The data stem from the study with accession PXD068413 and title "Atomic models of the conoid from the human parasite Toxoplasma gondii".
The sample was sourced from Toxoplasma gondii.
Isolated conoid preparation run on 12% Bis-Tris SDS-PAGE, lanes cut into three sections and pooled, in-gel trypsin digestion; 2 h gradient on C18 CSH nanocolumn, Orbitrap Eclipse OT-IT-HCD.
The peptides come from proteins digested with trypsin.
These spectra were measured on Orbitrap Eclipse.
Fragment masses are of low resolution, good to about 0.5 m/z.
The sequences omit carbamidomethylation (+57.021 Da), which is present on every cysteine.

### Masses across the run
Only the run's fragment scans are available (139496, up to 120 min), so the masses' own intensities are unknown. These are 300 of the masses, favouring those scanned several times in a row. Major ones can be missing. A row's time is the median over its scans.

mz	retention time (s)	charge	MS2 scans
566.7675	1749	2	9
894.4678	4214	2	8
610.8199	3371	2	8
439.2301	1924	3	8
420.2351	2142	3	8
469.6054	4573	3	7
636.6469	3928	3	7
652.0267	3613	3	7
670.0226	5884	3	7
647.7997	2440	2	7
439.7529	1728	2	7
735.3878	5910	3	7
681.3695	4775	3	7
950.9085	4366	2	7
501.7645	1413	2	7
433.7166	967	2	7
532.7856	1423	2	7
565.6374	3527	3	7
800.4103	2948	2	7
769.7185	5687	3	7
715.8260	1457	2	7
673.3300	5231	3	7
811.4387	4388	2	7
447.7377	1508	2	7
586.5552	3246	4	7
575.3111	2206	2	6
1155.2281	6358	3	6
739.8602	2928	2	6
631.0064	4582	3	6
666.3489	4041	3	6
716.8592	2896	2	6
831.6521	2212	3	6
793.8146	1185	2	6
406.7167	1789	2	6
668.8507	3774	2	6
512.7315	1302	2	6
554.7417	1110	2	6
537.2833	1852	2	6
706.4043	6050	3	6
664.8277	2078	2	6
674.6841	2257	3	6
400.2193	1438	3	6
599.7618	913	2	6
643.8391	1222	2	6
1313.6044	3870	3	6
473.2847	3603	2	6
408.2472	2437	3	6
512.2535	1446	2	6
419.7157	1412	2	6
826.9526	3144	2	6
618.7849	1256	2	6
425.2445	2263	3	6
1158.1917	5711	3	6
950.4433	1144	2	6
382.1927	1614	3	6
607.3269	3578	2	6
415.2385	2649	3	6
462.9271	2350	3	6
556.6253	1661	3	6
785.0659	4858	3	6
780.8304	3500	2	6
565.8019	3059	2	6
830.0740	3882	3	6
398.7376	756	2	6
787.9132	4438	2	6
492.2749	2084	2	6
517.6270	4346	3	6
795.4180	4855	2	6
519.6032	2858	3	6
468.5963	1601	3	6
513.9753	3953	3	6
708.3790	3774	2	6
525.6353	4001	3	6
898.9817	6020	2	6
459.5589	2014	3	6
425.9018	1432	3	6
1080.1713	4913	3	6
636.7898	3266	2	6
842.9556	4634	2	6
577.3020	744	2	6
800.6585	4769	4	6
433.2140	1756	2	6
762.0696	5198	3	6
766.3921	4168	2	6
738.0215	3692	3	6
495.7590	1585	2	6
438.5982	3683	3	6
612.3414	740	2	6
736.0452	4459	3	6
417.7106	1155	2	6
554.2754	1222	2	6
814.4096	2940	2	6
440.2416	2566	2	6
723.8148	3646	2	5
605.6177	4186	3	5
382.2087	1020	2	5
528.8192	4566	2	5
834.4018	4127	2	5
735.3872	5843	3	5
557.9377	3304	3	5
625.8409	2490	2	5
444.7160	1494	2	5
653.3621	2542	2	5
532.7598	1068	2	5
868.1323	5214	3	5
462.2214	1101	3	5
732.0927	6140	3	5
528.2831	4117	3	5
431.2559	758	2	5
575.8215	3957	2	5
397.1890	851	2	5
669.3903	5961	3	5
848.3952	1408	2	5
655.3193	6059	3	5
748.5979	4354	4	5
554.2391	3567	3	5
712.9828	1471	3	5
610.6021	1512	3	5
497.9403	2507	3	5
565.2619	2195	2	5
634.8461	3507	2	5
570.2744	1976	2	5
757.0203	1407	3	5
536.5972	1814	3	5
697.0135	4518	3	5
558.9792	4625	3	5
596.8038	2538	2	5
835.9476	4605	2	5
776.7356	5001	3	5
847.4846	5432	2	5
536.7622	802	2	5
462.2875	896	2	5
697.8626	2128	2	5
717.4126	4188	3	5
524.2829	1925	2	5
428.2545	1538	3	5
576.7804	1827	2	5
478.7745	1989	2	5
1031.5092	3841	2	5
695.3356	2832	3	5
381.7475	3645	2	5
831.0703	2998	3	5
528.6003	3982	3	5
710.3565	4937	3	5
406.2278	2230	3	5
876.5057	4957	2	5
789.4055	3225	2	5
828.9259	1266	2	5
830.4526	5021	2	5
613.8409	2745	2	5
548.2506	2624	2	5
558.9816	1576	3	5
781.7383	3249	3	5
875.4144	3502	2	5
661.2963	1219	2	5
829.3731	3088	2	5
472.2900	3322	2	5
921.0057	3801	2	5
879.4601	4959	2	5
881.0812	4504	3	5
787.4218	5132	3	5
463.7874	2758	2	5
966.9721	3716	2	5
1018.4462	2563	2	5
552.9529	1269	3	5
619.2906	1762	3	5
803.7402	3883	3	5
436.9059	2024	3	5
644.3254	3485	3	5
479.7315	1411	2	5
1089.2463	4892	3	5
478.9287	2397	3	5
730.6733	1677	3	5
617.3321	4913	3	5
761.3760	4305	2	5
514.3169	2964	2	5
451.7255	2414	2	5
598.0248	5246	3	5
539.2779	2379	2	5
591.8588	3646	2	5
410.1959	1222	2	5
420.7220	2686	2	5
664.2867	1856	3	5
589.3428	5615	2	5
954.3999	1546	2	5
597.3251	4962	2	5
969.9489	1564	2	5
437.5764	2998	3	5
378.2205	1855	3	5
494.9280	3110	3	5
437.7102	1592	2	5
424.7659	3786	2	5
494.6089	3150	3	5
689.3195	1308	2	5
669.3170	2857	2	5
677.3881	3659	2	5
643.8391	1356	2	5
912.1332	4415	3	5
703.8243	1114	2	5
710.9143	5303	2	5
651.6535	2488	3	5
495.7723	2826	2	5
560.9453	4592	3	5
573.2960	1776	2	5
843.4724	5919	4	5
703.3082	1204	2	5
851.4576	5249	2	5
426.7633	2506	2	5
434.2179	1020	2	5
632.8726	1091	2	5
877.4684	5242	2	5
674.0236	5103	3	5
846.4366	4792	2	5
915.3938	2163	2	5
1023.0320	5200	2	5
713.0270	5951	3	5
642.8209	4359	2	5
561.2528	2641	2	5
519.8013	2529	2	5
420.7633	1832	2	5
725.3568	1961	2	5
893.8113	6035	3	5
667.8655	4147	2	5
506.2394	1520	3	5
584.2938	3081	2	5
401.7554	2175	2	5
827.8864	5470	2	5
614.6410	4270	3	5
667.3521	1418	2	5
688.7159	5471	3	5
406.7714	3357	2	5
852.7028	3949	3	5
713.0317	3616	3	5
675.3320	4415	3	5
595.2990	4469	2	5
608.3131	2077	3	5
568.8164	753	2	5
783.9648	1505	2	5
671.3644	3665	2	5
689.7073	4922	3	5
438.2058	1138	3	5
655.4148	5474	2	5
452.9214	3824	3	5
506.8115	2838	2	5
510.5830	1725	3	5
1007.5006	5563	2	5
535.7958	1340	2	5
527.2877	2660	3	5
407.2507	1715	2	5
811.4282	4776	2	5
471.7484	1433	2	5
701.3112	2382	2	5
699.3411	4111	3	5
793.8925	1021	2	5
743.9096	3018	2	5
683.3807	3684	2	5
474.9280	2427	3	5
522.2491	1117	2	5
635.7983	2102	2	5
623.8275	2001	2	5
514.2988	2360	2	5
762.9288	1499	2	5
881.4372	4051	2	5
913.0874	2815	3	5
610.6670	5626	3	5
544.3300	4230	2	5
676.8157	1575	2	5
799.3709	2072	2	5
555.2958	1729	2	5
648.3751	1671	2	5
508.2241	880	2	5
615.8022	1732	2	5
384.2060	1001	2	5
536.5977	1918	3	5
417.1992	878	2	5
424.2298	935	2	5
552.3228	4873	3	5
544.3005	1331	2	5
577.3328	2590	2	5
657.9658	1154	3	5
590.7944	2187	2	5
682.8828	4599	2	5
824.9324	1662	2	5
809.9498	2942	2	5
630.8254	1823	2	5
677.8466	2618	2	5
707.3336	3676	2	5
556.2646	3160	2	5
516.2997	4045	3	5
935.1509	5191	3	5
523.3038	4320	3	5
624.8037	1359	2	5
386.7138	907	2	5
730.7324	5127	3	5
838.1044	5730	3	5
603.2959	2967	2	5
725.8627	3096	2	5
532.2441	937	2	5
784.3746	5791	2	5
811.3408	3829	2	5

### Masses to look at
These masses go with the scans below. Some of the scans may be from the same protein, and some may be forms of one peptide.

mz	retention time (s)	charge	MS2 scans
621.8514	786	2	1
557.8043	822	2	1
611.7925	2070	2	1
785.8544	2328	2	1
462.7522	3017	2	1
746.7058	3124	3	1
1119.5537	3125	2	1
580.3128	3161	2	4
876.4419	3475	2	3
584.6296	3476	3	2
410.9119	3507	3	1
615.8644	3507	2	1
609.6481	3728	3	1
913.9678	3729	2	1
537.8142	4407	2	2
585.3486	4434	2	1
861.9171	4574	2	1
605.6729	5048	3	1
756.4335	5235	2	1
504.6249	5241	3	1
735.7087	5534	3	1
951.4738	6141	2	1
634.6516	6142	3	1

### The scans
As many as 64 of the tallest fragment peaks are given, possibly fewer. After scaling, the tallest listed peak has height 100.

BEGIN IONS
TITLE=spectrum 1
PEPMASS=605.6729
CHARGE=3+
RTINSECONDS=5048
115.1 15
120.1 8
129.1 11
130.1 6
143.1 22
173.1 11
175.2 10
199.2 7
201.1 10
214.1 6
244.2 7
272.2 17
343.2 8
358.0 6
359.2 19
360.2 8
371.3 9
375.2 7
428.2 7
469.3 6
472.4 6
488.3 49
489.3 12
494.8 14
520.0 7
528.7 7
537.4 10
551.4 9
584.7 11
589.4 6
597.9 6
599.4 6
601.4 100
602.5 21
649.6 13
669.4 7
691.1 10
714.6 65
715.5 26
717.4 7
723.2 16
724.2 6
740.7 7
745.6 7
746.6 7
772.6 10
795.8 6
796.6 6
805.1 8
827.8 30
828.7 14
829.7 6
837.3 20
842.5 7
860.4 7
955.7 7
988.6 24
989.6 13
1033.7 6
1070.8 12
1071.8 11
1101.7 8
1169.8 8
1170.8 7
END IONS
Ranked matches:
#1 AAEVM(+15.99)KVDQLLLEAIR (99%)
Explained peaks: y5 at 601.4 | y6 at 714.6 | y4 at 488.3 | y7 at 827.8 | y6 13C at 715.5 | b9 at 988.6 | b2 at 143.1 | y5 13C at 602.5 | y14++ at 837.3 | y3 at 359.2 | b3 at 272.2 | y12++ at 723.2 | a2 at 115.1 | y7 13C at 828.7 | b9++ at 494.8 | y11++ at 649.6 | b9 13C at 989.6 | y9 at 1070.8 | y4 13C at 489.3 | y13++ at 772.6 | y1 at 175.2 | b10++ at 551.4 | b4 at 371.3 | b10 at 1101.7 | y10 at 1169.8 | y8 at 955.7 | b8-H2O at 842.5 | a7 at 717.4 | b7 at 745.6 | b8 at 860.4 | a3 at 244.2 | y8-H2O++ at 469.3

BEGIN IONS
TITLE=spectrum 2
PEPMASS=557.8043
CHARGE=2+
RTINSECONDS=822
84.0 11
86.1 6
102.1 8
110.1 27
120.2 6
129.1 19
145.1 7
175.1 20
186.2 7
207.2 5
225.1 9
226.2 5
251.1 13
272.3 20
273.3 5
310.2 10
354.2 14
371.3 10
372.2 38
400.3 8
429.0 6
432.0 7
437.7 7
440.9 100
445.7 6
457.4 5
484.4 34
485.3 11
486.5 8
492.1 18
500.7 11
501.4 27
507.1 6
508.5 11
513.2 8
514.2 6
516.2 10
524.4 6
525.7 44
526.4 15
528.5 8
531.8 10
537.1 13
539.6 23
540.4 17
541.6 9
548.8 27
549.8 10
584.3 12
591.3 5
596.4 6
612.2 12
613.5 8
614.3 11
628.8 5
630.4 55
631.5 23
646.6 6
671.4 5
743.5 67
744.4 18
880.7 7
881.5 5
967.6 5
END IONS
Ranked matches:
#1 FSHLETKPR (99%)
Explained peaks: y7++ at 440.9 | y6 at 743.5 | y5 at 630.4 | b3 at 372.2 | y8++ at 484.4 | immonium H at 110.1 | precursor-H2O++ at 548.8 | y4 at 501.4 | y5 13C at 631.5 | y1 at 175.1 | y2 at 272.3 | y6 13C at 744.4 | b3-H2O at 354.2 | b5 at 614.3 | y3 at 400.3 | y7 at 880.7 | immonium L/I at 86.1 | b5-H2O at 596.4 | a2 at 207.2 | a4 at 457.4 | y8 at 967.6 | y7 13C at 881.5

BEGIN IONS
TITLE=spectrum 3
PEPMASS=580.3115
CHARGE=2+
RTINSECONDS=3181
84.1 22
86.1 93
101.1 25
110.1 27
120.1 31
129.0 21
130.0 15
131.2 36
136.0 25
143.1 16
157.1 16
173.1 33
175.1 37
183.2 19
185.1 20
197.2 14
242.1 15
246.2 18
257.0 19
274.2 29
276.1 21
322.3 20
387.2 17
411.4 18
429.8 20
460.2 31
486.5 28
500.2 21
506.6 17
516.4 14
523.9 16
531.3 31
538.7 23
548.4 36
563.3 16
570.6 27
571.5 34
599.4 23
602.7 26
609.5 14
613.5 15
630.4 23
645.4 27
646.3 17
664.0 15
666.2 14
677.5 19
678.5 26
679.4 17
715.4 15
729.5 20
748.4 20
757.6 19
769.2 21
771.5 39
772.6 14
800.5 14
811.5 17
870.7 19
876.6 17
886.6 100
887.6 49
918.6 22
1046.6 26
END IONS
Ranked matches:
#1 LCDGDIVIVR (99%)
Explained peaks: y8 at 886.6 | y8 13C at 887.6 | y7 at 771.5 | y1 at 175.1 | precursor-H2O++ at 571.5 | b2 or y2 at 274.2 | y4 at 486.5 | y9 at 1046.6 | y5 at 599.4 | a2 at 246.2 | y3 at 387.2 | y9++ at 523.9 | y1-H2O at 157.1 | y7 13C at 772.6

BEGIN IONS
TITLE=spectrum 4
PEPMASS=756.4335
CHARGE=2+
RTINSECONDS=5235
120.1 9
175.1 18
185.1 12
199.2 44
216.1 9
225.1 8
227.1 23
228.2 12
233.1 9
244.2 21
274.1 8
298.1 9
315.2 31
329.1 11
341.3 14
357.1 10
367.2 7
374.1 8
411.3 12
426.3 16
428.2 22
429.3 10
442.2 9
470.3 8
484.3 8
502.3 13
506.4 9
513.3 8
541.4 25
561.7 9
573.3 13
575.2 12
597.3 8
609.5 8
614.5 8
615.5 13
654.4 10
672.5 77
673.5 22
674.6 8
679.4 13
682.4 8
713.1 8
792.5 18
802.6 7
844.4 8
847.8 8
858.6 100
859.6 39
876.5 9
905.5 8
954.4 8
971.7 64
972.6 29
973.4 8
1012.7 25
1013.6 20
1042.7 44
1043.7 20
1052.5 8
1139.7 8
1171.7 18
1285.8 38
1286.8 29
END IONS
Ranked matches:
#1 LINEALWGIEVVR (99%)
Explained peaks: y7 at 858.6 | y6 at 672.5 | y8 at 971.7 | y9 at 1042.7 | a2 at 199.2 | y7 13C at 859.6 | y11 at 1285.8 | y8 13C at 972.6 | y11 13C at 1286.8 | b5 at 541.4 | b2 at 227.1 | y6 13C at 673.5 | y9 13C at 1043.7 | y1 at 175.1 | y10 at 1171.7 | b3 at 341.3 | y4 at 502.3 | y5 at 615.5 | b6 at 654.4 | b4 at 470.3 | y4-H2O at 484.3 | y2 at 274.1 | a5 at 513.3 | y5-H2O at 597.3 | b10 at 1139.7

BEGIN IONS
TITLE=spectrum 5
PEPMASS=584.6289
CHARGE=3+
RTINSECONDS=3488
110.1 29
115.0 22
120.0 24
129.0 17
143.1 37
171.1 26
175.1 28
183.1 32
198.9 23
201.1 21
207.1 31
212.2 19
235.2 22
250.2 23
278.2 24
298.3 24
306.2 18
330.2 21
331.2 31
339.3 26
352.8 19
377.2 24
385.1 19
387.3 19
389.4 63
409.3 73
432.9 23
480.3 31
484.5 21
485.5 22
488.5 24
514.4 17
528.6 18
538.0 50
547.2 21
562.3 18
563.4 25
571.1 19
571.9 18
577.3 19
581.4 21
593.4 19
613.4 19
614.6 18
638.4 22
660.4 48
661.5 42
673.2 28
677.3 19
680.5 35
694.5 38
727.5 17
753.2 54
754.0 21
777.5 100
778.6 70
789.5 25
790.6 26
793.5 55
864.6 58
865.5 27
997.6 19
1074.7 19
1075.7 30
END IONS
Ranked matches:
#1 AASFADDPLSPSLAPHR (99%)
Explained peaks: y7 at 777.5 | y3 at 409.3 | y7++ at 389.4 | y8 at 864.6 | y10++ at 538.0 | b2 at 143.1 | y6 at 680.5 | y4 at 480.3 | immonium H at 110.1 | y1 at 175.1 | y8 13C at 865.5 | b16++ at 789.5 | b6 at 563.4 | b10++ at 488.5 | immonium F at 120.0 | b4 at 377.2 | y8++ at 432.9 | a2 at 115.0 | b3-H2O at 212.2 | y5 at 593.4 | y10 at 1074.7

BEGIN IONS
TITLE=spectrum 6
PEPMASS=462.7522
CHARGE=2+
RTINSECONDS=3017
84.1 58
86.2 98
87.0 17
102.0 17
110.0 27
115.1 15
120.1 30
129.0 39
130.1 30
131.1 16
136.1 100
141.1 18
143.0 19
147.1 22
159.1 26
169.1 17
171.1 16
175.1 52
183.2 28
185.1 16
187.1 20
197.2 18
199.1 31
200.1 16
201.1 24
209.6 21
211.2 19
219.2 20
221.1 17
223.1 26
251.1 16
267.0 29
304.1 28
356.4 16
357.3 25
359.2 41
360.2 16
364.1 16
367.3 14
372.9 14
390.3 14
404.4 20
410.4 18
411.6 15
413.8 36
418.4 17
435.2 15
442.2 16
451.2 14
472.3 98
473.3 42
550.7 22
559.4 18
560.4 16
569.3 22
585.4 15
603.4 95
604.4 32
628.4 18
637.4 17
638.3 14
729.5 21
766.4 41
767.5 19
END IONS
Ranked matches:
#1 ASYMLALR (98%)
Explained peaks: immonium Y at 136.1 | immonium L/I at 86.2 | y4 at 472.3 | y5 at 603.4 | y1 at 175.1 | y4 13C at 473.3 | y6 at 766.4 | y3 at 359.2 | y5 13C at 604.4 | b3-H2O at 304.1 | b2 at 159.1 | y6 13C at 767.5 | b2-H2O at 141.1 | b6 at 637.4 | b4-H2O at 435.2

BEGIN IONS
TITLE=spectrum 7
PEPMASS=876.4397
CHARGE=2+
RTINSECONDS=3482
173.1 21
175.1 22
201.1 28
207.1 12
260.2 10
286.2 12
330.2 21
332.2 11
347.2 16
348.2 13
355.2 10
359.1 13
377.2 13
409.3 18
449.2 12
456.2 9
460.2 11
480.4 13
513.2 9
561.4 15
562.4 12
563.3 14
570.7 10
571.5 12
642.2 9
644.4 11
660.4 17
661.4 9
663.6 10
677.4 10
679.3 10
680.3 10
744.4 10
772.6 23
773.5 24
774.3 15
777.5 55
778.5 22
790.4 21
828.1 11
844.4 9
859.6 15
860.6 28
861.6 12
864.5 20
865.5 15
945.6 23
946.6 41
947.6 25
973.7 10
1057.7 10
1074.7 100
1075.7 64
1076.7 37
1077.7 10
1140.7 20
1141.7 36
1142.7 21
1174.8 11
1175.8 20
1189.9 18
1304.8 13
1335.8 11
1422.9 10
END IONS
Same neutral mass as scan 5, in a different charge state and at about the same time. Recurring here: scan 5's b4, b6, y1, y3, y4, y7, y8 and y10.
Ranked matches:
#1 AASFADDPLSPSLAPHR (99%)
Explained peaks: y10 at 1074.7 | y10 13C at 1075.7 | y7 at 777.5 | b12-H2O at 1141.7 | y1 at 175.1 | y7 13C at 778.5 | b12-H2O 13C at 1142.7 | y8 at 864.5 | y3 at 409.3 | b7-H2O at 660.4 | b6 at 563.3 | y4 at 480.4 | y12 at 1304.8 | b4 at 377.2 | y10-NH3 at 1057.7 | b7-H2O 13C at 661.4

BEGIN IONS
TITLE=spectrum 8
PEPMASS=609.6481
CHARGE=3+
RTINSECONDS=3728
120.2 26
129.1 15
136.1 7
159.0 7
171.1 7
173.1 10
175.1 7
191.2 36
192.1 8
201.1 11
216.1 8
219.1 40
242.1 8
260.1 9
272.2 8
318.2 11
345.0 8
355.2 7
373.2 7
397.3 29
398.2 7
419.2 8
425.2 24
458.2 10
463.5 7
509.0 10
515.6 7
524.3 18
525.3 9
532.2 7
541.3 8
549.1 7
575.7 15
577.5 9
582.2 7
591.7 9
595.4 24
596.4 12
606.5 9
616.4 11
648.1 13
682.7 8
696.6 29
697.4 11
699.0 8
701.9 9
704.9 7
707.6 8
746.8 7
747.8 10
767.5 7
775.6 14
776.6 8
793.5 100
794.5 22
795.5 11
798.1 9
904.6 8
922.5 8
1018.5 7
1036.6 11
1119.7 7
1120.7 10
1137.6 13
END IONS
Ranked matches:
#1 AFVTGTITNEPTAVSYR (99%)
Explained peaks: y7 at 793.5 | b2 at 219.1 | a2 at 191.2 | y7++ at 397.3 | immonium F at 120.2 | y5 at 595.4 | y3 at 425.2 | y7 13C at 794.5 | y4 at 524.3 | y7-H2O at 775.6 | y10 at 1137.6 | y5 13C at 596.4 | y9 at 1036.6 | b3 at 318.2 | b2-H2O at 201.1 | b10-H2O++ at 509.0 | b5-H2O at 458.2 | b14++ at 701.9 | y7-H2O 13C at 776.6 | b4 at 419.2 | y8 at 922.5 | immonium Y at 136.1 | y1 at 175.1 | y9-H2O at 1018.5 | y10-H2O at 1119.7 | y13++ at 704.9

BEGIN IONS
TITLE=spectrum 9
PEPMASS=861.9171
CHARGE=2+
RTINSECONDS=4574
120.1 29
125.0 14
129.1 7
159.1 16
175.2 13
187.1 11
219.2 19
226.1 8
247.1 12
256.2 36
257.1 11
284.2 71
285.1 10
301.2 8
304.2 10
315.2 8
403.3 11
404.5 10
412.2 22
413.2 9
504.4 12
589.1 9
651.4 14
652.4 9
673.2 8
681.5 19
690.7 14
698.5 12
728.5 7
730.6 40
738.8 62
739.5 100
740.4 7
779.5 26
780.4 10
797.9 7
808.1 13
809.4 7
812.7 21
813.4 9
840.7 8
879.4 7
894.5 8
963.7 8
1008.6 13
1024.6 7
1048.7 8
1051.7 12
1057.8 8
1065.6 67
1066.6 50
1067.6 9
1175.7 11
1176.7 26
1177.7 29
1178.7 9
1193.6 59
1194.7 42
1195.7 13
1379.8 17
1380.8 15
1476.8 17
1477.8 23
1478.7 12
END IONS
Ranked matches:
#1 VFPWQGNDQFTVER (99%)
Explained peaks: y9 at 1065.6 | y12++ at 738.8 | y10 at 1193.6 | y9 13C at 1066.6 | y10 13C at 1194.7 | immonium F at 120.1 | y10-NH3 at 1176.7 | y6 at 779.5 | y13++ at 812.7 | a2 at 219.2 | y11-H2O++ at 681.5 | y11 at 1379.8 | y12 at 1476.8 | immonium W at 159.1 | y11 13C at 1380.8 | y5 at 651.4 | y11++ at 690.7 | y8 at 1008.6 | y1 at 175.2 | y4 at 504.4 | b2 at 247.1 | b6-NH3 at 698.5 | y10-H2O at 1175.7 | y3 at 403.3 | y6 13C at 780.4 | y2 at 304.2 | y7 at 894.5 | y9-NH3 at 1048.7

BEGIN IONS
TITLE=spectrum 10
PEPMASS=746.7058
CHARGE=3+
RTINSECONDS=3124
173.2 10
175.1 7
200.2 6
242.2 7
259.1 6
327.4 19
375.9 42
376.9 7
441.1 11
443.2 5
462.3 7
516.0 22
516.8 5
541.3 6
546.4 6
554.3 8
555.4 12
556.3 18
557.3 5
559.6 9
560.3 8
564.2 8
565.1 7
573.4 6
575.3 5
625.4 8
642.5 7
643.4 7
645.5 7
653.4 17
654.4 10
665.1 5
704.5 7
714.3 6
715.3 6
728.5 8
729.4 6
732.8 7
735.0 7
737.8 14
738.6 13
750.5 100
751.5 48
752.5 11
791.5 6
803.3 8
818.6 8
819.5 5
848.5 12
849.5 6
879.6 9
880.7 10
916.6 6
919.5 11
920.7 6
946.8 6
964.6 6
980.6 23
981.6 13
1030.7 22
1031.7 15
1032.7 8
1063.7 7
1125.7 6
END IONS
Ranked matches:
#1 QAEELAGTGSNSLTEPPPGVQR (90%)
Explained peaks: y7 at 750.5 | y7 13C at 751.5 | y7++ at 375.9 | y9 at 980.6 | y6++ at 327.4 | y5 at 556.3 | y6 at 653.4 | y9 13C at 981.6 | y8 at 879.6 | b6-NH3 at 625.4 | b6 at 642.5 | y1 at 175.1 | b12++ at 573.4 | b2 at 200.2 | y5 13C at 557.3

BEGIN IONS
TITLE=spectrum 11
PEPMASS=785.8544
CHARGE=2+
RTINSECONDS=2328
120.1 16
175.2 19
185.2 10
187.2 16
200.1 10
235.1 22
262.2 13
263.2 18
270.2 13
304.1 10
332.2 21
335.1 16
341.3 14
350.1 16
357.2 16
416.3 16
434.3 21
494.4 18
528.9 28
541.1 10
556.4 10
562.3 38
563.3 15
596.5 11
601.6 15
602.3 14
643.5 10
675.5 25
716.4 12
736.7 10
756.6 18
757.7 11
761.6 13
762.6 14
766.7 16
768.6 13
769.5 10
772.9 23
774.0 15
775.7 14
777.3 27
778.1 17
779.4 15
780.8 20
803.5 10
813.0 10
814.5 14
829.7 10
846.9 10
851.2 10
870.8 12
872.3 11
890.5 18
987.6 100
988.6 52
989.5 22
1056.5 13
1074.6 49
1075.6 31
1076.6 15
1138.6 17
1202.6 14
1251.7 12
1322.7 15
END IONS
Ranked matches:
#1 FDSM(+15.99)SPSQIQVCR (99%)
Explained peaks: y8 at 987.6 | y8 13C at 988.6 | y9 at 1074.6 | y4 at 562.3 | y9 13C at 1075.6 | y5 at 675.5 | a2 at 235.1 | y3 at 434.3 | b3-H2O at 332.2 | y1 at 175.2 | y7 at 890.5 | y8++ at 494.4 | b2 at 263.2 | y2 at 335.1 | b3 at 350.1 | y3-H2O at 416.3 | y4 13C at 563.3 | y9-H2O at 1056.5 | y6 at 803.5

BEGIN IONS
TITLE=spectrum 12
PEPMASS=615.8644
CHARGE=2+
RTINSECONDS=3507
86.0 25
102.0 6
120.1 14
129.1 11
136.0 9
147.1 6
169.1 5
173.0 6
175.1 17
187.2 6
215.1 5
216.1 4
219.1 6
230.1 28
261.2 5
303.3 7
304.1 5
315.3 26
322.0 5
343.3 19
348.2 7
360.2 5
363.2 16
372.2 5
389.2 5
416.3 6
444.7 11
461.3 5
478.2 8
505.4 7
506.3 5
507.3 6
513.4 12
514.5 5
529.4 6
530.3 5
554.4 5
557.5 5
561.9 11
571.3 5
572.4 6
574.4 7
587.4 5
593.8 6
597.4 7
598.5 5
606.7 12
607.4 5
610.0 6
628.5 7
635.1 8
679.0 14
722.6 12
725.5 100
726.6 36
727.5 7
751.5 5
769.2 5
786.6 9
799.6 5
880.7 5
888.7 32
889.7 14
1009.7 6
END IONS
Ranked matches:
#1 DGGLYPVLLKR (99%)
Explained peaks: y6 at 725.5 | y6 13C at 726.6 | y7 at 888.7 | b3 at 230.1 | immonium L/I at 86.0 | b4 at 343.3 | y1 at 175.1 | y6++ at 363.2 | y7 13C at 889.7 | precursor-H2O++ at 606.7 | y7++ at 444.7 | immonium Y at 136.0 | y5 at 628.5 | y2 at 303.3 | y3 at 416.3 | y4 at 529.4 | b2 at 173.0

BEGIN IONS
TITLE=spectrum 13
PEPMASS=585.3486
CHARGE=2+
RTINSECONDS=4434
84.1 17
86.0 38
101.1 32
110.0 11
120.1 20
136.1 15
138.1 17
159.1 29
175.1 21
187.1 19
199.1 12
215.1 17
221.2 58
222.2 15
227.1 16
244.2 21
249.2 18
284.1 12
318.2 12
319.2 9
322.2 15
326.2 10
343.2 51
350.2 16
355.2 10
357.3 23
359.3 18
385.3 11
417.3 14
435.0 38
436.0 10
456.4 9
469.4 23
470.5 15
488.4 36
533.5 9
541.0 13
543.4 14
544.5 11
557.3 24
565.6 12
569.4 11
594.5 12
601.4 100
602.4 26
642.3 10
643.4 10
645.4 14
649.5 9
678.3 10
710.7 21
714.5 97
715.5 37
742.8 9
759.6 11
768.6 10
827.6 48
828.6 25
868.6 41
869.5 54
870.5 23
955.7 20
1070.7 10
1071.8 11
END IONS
Compared with scan 1, the neutral mass is about 645.31 Da lighter. Recurring here: scan 1's y1, y3, y4, y5, y6, y7, y8 and y9. Shifted by that mass: scan 1's b8 to 215.1 (b2 here), b9 to 343.2 (b3 here), b10 to 456.4 (b4 here).
Ranked matches:
#1 VDQLLLEAIR (99%)
Explained peaks: y5 at 601.4 | y6 at 714.5 | b3 at 343.2 | y7 at 827.6 | immonium L/I at 86.0 | y6 13C at 715.5 | y4 at 488.4 | y5 13C at 602.4 | y7 13C at 828.6 | y1 at 175.1 | y8 at 955.7 | a2 at 187.1 | y3 at 359.3 | b2 at 215.1 | b5 at 569.4 | y9 at 1070.7 | b3-NH3 at 326.2 | b4 at 456.4

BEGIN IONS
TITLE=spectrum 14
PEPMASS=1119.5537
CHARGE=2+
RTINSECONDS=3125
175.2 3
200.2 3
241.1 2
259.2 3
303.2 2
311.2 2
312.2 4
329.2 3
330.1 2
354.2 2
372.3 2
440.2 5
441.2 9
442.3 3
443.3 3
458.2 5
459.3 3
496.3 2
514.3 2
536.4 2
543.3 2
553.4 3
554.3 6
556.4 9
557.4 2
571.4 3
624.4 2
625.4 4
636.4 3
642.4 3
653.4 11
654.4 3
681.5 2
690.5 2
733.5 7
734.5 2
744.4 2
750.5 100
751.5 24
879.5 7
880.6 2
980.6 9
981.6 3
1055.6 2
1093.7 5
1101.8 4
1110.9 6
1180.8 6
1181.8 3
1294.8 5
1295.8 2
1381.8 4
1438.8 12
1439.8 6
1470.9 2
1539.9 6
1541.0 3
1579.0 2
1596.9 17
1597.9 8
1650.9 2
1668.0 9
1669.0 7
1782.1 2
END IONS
The same neutral mass as scan 10, in a different charge state and at about the same time. The peaks in common include scan 10's b2, b6, y1, y5, y6, y7, y8 and y9.
Ranked matches:
#1 QAEELAGTGSNSLTEPPPGVQR (99%)
Explained peaks: y7 at 750.5 | y7 13C at 751.5 | y16 at 1596.9 | y14 at 1438.8 | y6 at 653.4 | y17 at 1668.0 | b4-NH3 at 441.2 | y9 at 980.6 | y5 at 556.4 | y16 13C at 1597.9 | y17 13C at 1669.0 | y7-NH3 at 733.5 | y8 at 879.5 | y14 13C at 1439.8 | y15 at 1539.9 | y11 at 1180.8 | b5-NH3 at 554.3 | y10 at 1093.7 | b4-H2O at 440.2 | y12 at 1294.8 | b4 at 458.2 | y13 at 1381.8 | b3-NH3 at 312.2 | b6-NH3 at 625.4 | y6 13C at 654.4 | b5-H2O at 553.4 | b5 at 571.4 | y15 13C at 1541.0 | y1 at 175.2 | b2 at 200.2 | b3 at 329.2 | y9 13C at 981.6 | y6-NH3 at 636.4 | b6 at 642.4 | y11 13C at 1181.8 | y5 13C at 557.4 | y17-NH3 at 1650.9 | y21++ at 1055.6 | y2 at 303.2 | y16-H2O at 1579.0 | y7-NH3 13C at 734.5 | a5 at 543.3 | b6-H2O at 624.4 | b15-H2O at 1470.9 | b3-H2O at 311.2 | y12 13C at 1295.8 | b7-H2O at 681.5 | y8 13C at 880.6

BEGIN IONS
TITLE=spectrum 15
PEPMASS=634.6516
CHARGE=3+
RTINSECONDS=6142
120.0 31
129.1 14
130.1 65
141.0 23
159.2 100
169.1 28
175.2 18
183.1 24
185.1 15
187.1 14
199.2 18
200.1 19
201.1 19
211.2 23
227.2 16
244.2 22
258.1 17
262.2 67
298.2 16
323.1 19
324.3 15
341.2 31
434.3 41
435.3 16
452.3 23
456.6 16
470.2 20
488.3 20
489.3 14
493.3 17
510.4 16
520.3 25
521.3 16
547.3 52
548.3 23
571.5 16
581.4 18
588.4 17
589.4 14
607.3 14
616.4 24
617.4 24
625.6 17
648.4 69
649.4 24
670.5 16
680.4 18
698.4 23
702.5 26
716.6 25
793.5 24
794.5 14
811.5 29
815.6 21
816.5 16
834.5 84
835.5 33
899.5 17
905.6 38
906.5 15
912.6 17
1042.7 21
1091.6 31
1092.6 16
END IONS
Ranked matches:
#1 EAGTEPLIWAWTLGDSR (99%)
Explained peaks: immonium W at 159.2 | y7 at 834.5 | y6 at 648.4 | y2 at 262.2 | y5 at 547.3 | y4 at 434.3 | y8 at 905.6 | y7 13C at 835.5 | y9 at 1091.6 | b4-H2O at 341.2 | b8 at 811.5 | b2-H2O at 183.1 | y6 13C at 649.4 | y5 13C at 548.3 | b7 at 698.4 | y2-H2O at 244.2 | b5 at 488.3 | b5-H2O at 470.2 | b2 at 201.1 | y1 at 175.2 | b3 at 258.1 | y4 13C at 435.3 | y9 13C at 1092.6 | y8 13C at 906.5

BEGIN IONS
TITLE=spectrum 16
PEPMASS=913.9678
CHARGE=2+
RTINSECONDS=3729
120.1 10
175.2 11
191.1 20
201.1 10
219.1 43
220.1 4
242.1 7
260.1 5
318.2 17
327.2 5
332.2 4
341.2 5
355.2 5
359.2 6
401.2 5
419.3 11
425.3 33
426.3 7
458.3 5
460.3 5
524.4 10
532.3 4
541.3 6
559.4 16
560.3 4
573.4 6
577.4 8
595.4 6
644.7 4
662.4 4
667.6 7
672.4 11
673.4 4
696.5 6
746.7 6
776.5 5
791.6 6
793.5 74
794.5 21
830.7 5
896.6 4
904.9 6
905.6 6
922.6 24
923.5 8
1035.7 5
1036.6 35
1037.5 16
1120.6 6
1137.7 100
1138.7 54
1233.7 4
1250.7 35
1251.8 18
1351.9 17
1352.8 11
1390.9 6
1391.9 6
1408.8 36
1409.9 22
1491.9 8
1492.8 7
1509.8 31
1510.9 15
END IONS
Same neutral mass as scan 8, at another charge and at about the same time. Shared peaks include that scan's y1, y3, y4, y5, y7, y8, y9 and y10.
Ranked matches:
#1 AFVTGTITNEPTAVSYR (99%)
Explained peaks: y10 at 1137.7 | y7 at 793.5 | y10 13C at 1138.7 | b2 at 219.1 | y13 at 1408.8 | y11 at 1250.7 | y9 at 1036.6 | y3 at 425.3 | y14 at 1509.8 | y8 at 922.6 | y13 13C at 1409.9 | y7 13C at 794.5 | a2 at 191.1 | y11 13C at 1251.8 | y12 at 1351.9 | b3 at 318.2 | y9 13C at 1037.5 | b6-H2O at 559.4 | y14 13C at 1510.9 | b4 at 419.3 | b7-H2O at 672.4 | y12 13C at 1352.8 | y1 at 175.2 | y4 at 524.4 | immonium F at 120.1 | b2-H2O at 201.1 | b6 at 577.4 | y14-H2O at 1491.9 | y8 13C at 923.5 | y3 13C at 426.3 | y6 at 696.5 | b8 at 791.6 | y13-NH3 at 1391.9 | y5 at 595.4 | y13-H2O at 1390.9 | y10-NH3 at 1120.6 | b5-H2O at 458.3 | b4-H2O at 401.2 | y7-NH3 at 776.5 | y11-NH3 at 1233.7 | b7-H2O 13C at 673.4 | a7 at 662.4 | b6-H2O 13C at 560.3

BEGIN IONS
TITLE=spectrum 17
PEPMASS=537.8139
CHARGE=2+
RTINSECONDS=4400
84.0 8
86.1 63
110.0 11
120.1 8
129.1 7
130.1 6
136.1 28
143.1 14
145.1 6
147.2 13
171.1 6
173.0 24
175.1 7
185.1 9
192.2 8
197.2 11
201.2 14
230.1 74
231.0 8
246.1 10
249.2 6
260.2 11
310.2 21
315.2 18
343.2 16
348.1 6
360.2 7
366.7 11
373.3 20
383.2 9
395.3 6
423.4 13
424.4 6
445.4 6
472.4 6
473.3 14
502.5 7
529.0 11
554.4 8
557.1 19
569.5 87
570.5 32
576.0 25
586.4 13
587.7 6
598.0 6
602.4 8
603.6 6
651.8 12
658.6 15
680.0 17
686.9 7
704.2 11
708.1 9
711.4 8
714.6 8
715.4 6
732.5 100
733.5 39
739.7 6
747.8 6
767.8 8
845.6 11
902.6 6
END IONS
Relative to scan 12, the neutral mass is about 156.10 Da lighter. Shared peaks include scan 12's b2, b3 and b4. Moved by the same mass: that scan's y2 to 147.2 (y1 here), y3 to 260.2 (y2 here), y4 to 373.3 (y3 here), y5 to 472.4 (y4 here), y6 to 569.5 (y5 here).
Ranked matches:
#1 DGGLYPVLLK (99%)
Explained peaks: y6 at 732.5 | y5 at 569.5 | b3 at 230.1 | immonium L/I at 86.1 | y6 13C at 733.5 | y5 13C at 570.5 | immonium Y at 136.1 | b2 at 173.0 | y3 at 373.3 | a4 at 315.2 | b4 at 343.2 | y7++ at 423.4 | y1 at 147.2 | y6++ at 366.7 | y7 at 845.6 | precursor-H2O++ at 529.0 | y2 at 260.2 | y1-H2O at 129.1 | a2 at 145.1 | y8 at 902.6 | y4 at 472.4

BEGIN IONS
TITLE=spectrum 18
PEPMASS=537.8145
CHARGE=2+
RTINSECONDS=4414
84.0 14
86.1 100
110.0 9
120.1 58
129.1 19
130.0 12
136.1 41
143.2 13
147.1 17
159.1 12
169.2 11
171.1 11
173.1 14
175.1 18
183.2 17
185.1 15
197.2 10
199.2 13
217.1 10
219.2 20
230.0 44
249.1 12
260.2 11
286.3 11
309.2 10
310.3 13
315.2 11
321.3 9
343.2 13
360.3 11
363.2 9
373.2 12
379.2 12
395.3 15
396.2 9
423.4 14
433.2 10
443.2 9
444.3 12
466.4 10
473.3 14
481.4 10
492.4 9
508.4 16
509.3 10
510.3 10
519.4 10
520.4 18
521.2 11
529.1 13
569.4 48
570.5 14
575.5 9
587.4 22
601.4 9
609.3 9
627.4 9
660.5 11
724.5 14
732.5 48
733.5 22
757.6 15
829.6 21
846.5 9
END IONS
Same precursor as scan 17 and at about the same time. Recurring here: that scan's b3, b4, y1, y2, y3, y5, y6 and y7++.
Ranked matches:
#1 DGGLYPVLLK (99%)
Explained peaks: immonium L/I at 86.1 | y6 at 732.5 | y5 at 569.4 | b3 at 230.0 | immonium Y at 136.1 | y6 13C at 733.5 | y1 at 147.1 | b2 at 173.1 | y7++ at 423.4 | y5 13C at 570.5 | b4 at 343.2 | y3 at 373.2 | a4 at 315.2 | y2 at 260.2

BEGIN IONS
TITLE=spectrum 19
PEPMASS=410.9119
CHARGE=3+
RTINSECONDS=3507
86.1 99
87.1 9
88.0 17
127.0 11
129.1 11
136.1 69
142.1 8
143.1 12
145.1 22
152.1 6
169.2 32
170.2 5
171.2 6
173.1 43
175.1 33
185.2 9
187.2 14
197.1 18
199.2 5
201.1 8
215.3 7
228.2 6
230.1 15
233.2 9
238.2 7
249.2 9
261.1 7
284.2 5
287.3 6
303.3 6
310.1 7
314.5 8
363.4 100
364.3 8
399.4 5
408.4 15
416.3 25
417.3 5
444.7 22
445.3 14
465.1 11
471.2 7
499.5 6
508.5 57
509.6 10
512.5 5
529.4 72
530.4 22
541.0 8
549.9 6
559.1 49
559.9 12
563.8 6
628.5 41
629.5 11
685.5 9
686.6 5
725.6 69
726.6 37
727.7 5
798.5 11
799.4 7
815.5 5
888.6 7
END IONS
The same neutral mass as scan 12, at another charge and at about the same time. The peaks in common include that scan's y2, y3, y4, y5, y6, y6++, y7 and y7++.
Ranked matches:
#1 DGGLYPVLLKR (99%)
Explained peaks: y6++ at 363.4 | immonium L/I at 86.1 | y4 at 529.4 | y6 at 725.6 | immonium Y at 136.1 | b2 at 173.1 | y5 at 628.5 | y6 13C at 726.6 | y1 at 175.1 | y3 at 416.3 | y7++ at 444.7 | y4 13C at 530.4 | a2 at 145.1 | a1 at 88.0 | b8++ at 408.4 | b3 at 230.1 | y5 13C at 629.5 | b9++ at 465.1 | y5++ at 314.5 | y7 at 888.6 | y2 at 303.3 | y2++ at 152.1 | y3 13C at 417.3 | y4-NH3 at 512.5 | b8 at 815.5

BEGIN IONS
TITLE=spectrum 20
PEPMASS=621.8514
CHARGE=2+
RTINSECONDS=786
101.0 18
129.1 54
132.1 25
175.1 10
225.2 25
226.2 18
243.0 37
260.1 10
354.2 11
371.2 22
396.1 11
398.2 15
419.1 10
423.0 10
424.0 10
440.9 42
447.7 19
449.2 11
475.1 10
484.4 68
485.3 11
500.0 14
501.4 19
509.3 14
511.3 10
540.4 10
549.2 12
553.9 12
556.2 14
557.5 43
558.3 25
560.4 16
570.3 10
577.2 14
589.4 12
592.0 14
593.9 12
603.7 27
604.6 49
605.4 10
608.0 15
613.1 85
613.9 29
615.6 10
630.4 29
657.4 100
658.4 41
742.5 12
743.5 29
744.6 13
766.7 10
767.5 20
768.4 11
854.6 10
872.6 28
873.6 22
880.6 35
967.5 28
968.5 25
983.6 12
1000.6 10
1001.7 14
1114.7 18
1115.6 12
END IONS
Compared with scan 2, the neutral mass is about 128.09 Da heavier. Shared peaks include that scan's y1, y4, y5, y6, y7, y7++, y8 and y8++. Shifted by that mass: that scan's b5 to 742.5 (b6 here).
Ranked matches:
#1 KFSHLETKPR (99%)
Explained peaks: precursor-H2O++ at 613.1 | y8++ at 484.4 | y7++ at 440.9 | y7 at 880.6 | y5 at 630.4 | y6 at 743.5 | y8 at 967.5 | y4 at 501.4 | y9 at 1114.7 | a1 at 101.0 | y6 13C at 744.6 | y9 13C at 1115.6 | b6 at 742.5 | y1 at 175.1

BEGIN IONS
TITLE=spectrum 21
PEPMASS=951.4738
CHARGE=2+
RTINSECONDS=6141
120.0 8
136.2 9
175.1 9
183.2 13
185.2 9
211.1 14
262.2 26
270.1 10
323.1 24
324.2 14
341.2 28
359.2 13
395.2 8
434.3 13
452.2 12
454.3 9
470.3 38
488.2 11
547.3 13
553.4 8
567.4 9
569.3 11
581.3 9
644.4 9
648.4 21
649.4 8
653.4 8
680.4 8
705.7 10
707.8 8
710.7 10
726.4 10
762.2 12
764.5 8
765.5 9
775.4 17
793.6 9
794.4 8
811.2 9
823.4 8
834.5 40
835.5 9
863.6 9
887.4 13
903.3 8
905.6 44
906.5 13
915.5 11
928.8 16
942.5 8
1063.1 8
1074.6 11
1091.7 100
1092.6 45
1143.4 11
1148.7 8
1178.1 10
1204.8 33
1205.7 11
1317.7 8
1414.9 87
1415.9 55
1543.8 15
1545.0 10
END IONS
The same neutral mass as scan 15, at another charge and at about the same time. The peaks in common include scan 15's y1, y2, y4, y5, y6, y7, y8 and y9.
Ranked matches:
#1 EAGTEPLIWAWTLGDSR (99%)
Explained peaks: y9 at 1091.7 | y12 at 1414.9 | y12 13C at 1415.9 | y9 13C at 1092.6 | y8 at 905.6 | y7 at 834.5 | b5-H2O at 470.3 | y10 at 1204.8 | b4-H2O at 341.2 | y2 at 262.2 | y6 at 648.4 | y13 at 1543.8 | y4 at 434.3 | b2-H2O at 183.2 | b4 at 359.2 | y5 at 547.3 | y8 13C at 906.5 | y10 13C at 1205.7 | b5 at 488.2 | y13 13C at 1545.0 | y1 at 175.1 | y7 13C at 835.5 | b6-H2O at 567.4 | b7-H2O at 680.4 | y11 at 1317.7 | precursor-H2O++ at 942.5 | y6 13C at 649.4

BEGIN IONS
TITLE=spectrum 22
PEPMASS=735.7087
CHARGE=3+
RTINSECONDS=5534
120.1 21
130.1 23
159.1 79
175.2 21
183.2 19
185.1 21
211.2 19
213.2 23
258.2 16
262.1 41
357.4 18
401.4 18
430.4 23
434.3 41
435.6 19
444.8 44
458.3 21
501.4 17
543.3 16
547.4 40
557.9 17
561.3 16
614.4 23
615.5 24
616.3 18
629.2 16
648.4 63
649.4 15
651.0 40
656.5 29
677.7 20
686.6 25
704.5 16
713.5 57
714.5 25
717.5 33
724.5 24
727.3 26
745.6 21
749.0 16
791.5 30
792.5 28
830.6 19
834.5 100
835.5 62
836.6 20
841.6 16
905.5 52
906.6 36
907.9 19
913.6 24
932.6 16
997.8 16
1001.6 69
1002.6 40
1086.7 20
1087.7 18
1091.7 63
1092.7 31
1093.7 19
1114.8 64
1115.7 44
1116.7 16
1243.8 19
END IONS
Relative to scan 21, the neutral mass is about 303.17 Da heavier. The peaks in common include scan 21's y1, y2, y4, y5, y6, y7, y8 and y9. Moved by the same mass: that scan's b5 to 791.5 (b7 here).
Ranked matches:
#1 FREAGTEPLIWAWTLGDSR (99%)
Explained peaks: y7 at 834.5 | immonium W at 159.1 | b9 at 1001.6 | b10 at 1114.8 | y6 at 648.4 | y9 at 1091.7 | y7 13C at 835.5 | y8 at 905.5 | b8++ at 444.8 | b10 13C at 1115.7 | y4 at 434.3 | y2 at 262.1 | b9 13C at 1002.6 | y5 at 547.4 | b11++ at 651.0 | y8 13C at 906.6 | y9 13C at 1092.7 | b7 at 791.5 | b12++ at 686.6 | y1 at 175.2 | immonium F at 120.1 | b12-H2O++ at 677.7 | b10++ at 557.9 | b9++ at 501.4 | b5-H2O at 543.3 | b5 at 561.3 | y6 13C at 649.4

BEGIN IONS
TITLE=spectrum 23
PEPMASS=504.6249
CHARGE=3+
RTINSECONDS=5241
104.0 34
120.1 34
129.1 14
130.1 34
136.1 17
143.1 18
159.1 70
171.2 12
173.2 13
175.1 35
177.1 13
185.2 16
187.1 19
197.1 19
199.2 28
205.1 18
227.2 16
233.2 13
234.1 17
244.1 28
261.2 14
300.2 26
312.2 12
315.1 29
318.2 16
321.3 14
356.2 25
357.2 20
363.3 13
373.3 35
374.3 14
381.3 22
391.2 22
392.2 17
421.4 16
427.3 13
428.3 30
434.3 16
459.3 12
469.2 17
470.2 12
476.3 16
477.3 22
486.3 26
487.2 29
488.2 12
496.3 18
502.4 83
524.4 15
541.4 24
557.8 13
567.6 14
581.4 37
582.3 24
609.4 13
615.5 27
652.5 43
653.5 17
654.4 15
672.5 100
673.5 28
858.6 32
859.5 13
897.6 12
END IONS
The same neutral mass as scan 4, at another charge and at about the same time. Shared peaks include scan 4's b2, b5, y1, y4, y5, y6 and y7.
Ranked matches:
#1 LINEALWGIEVVR (99%)
Explained peaks: y6 at 672.5 | y4 at 502.4 | immonium W at 159.1 | y1 at 175.1 | y3 at 373.3 | y7 at 858.6 | y6 13C at 673.5 | y5 at 615.5 | y8++ at 486.3 | b5 at 541.4 | b2 at 227.2 | b5-NH3 at 524.4 | y7 13C at 859.5 | b8 at 897.6

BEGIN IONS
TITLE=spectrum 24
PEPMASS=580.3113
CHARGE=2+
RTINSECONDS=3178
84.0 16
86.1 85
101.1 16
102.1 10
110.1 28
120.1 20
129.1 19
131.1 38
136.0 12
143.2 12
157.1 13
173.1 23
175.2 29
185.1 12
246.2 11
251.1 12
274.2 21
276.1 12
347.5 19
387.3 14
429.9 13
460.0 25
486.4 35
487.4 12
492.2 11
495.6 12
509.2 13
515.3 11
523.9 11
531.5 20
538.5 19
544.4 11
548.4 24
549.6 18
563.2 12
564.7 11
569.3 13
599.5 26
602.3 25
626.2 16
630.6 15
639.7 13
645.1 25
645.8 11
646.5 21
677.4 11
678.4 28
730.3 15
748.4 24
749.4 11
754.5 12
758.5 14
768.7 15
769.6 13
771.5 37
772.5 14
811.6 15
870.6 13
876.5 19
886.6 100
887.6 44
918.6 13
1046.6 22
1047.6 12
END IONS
The same precursor as scan 3 and at about the same time. Shared peaks include that scan's y1, y3, y4, y5, y7, y8, y9 and y9++.
Ranked matches:
#1 LCDGDIVIVR (99%)
Explained peaks: y8 at 886.6 | y8 13C at 887.6 | y7 at 771.5 | y4 at 486.4 | y1 at 175.2 | y5 at 599.5 | y9 at 1046.6 | b2 or y2 at 274.2 | y7 13C at 772.5 | y3 at 387.3 | y1-H2O at 157.1 | y7-NH3 at 754.5 | y4 13C at 487.4 | y9 13C at 1047.6 | y9++ at 523.9 | a2 at 246.2

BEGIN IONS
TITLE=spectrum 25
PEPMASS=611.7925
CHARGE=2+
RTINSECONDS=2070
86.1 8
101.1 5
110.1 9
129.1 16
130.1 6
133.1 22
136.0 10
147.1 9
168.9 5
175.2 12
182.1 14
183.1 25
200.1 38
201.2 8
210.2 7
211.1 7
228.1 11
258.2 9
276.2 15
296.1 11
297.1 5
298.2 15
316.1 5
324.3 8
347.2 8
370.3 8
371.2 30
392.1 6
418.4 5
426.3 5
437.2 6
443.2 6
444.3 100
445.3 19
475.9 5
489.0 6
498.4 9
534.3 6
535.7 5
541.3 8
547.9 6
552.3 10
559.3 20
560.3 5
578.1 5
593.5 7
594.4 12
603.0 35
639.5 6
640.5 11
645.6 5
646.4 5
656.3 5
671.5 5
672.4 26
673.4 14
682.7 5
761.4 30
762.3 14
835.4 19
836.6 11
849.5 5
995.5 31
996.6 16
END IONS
Ranked matches:
#1 QVCYLDPAEK (99%)
Explained peaks: y4 at 444.3 | a2 at 200.1 | precursor-H2O++ at 603.0 | y8 at 995.5 | b3-NH3 at 371.2 | b6-H2O at 761.4 | y6 at 672.4 | y5 at 559.3 | y7 at 835.4 | y4 13C at 445.3 | y8 13C at 996.6 | y1-H2O at 129.1 | y2 at 276.2 | y6 13C at 673.4 | y7 13C at 836.6 | b2 at 228.1 | immonium Y at 136.0 | y8++ at 498.4 | y2-H2O at 258.2 | y1 at 147.1 | y3 at 347.2 | immonium L/I at 86.1 | y5-H2O at 541.3 | b2-H2O at 210.2 | b4-NH3 at 534.3 | y9++ at 547.9 | a1 at 101.1 | y7++ at 418.4 | y5 13C at 560.3 | y4-H2O at 426.3

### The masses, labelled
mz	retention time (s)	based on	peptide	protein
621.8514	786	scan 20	KFSHLETKPR	GYF domain-containing protein (A0A125YI95)
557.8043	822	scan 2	FSHLETKPR	GYF domain-containing protein (A0A125YI95)
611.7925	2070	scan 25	QVCYLDPAEK	GYF domain-containing protein (A0A125YI95)
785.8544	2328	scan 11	FDSM(+15.99)SPSQIQVCR	GYF domain-containing protein (A0A125YI95)
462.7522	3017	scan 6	ASYMLALR	GYF domain-containing protein (A0A125YI95)
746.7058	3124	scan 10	QAEELAGTGSNSLTEPPPGVQR	GYF domain-containing protein (A0A125YI95)
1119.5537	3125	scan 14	QAEELAGTGSNSLTEPPPGVQR	GYF domain-containing protein (A0A125YI95)
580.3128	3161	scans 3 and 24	LCDGDIVIVR	GYF domain-containing protein (A0A125YI95)
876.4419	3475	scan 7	AASFADDPLSPSLAPHR	GYF domain-containing protein (A0A125YI95)
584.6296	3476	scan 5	AASFADDPLSPSLAPHR	GYF domain-containing protein (A0A125YI95)
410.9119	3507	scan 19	DGGLYPVLLKR	GYF domain-containing protein (A0A125YI95)
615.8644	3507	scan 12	DGGLYPVLLKR	GYF domain-containing protein (A0A125YI95)
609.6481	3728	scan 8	AFVTGTITNEPTAVSYR	GYF domain-containing protein (A0A125YI95)
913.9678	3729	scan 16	AFVTGTITNEPTAVSYR	GYF domain-containing protein (A0A125YI95)
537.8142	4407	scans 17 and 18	DGGLYPVLLK	GYF domain-containing protein (A0A125YI95)
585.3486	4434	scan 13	VDQLLLEAIR	GYF domain-containing protein (A0A125YI95)
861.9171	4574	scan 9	VFPWQGNDQFTVER	GYF domain-containing protein (A0A125YI95)
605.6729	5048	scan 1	AAEVM(+15.99)KVDQLLLEAIR	GYF domain-containing protein (A0A125YI95)
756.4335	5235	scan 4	LINEALWGIEVVR	GYF domain-containing protein (A0A125YI95)
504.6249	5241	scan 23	LINEALWGIEVVR	GYF domain-containing protein (A0A125YI95)
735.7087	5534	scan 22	FREAGTEPLIWAWTLGDSR	GYF domain-containing protein (A0A125YI95)
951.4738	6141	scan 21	EAGTEPLIWAWTLGDSR	GYF domain-containing protein (A0A125YI95)
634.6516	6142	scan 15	EAGTEPLIWAWTLGDSR	GYF domain-containing protein (A0A125YI95)

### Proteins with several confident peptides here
- Scans 1, 2, 3, 4, 5, 6, 7, 8, 9, 10, 11, 12, 13, 14, 15, 16, 17, 18, 19, 20, 21, 22, 23, 24 and 25: 17 peptides of GYF domain-containing protein (TGME49_311880, A0A125YI95). These scans cover residues 353-368, 429-445, 453-474, 486-498, 513-547, 555-586, 607-633, 647-656 and 678-685 of its 728 residues.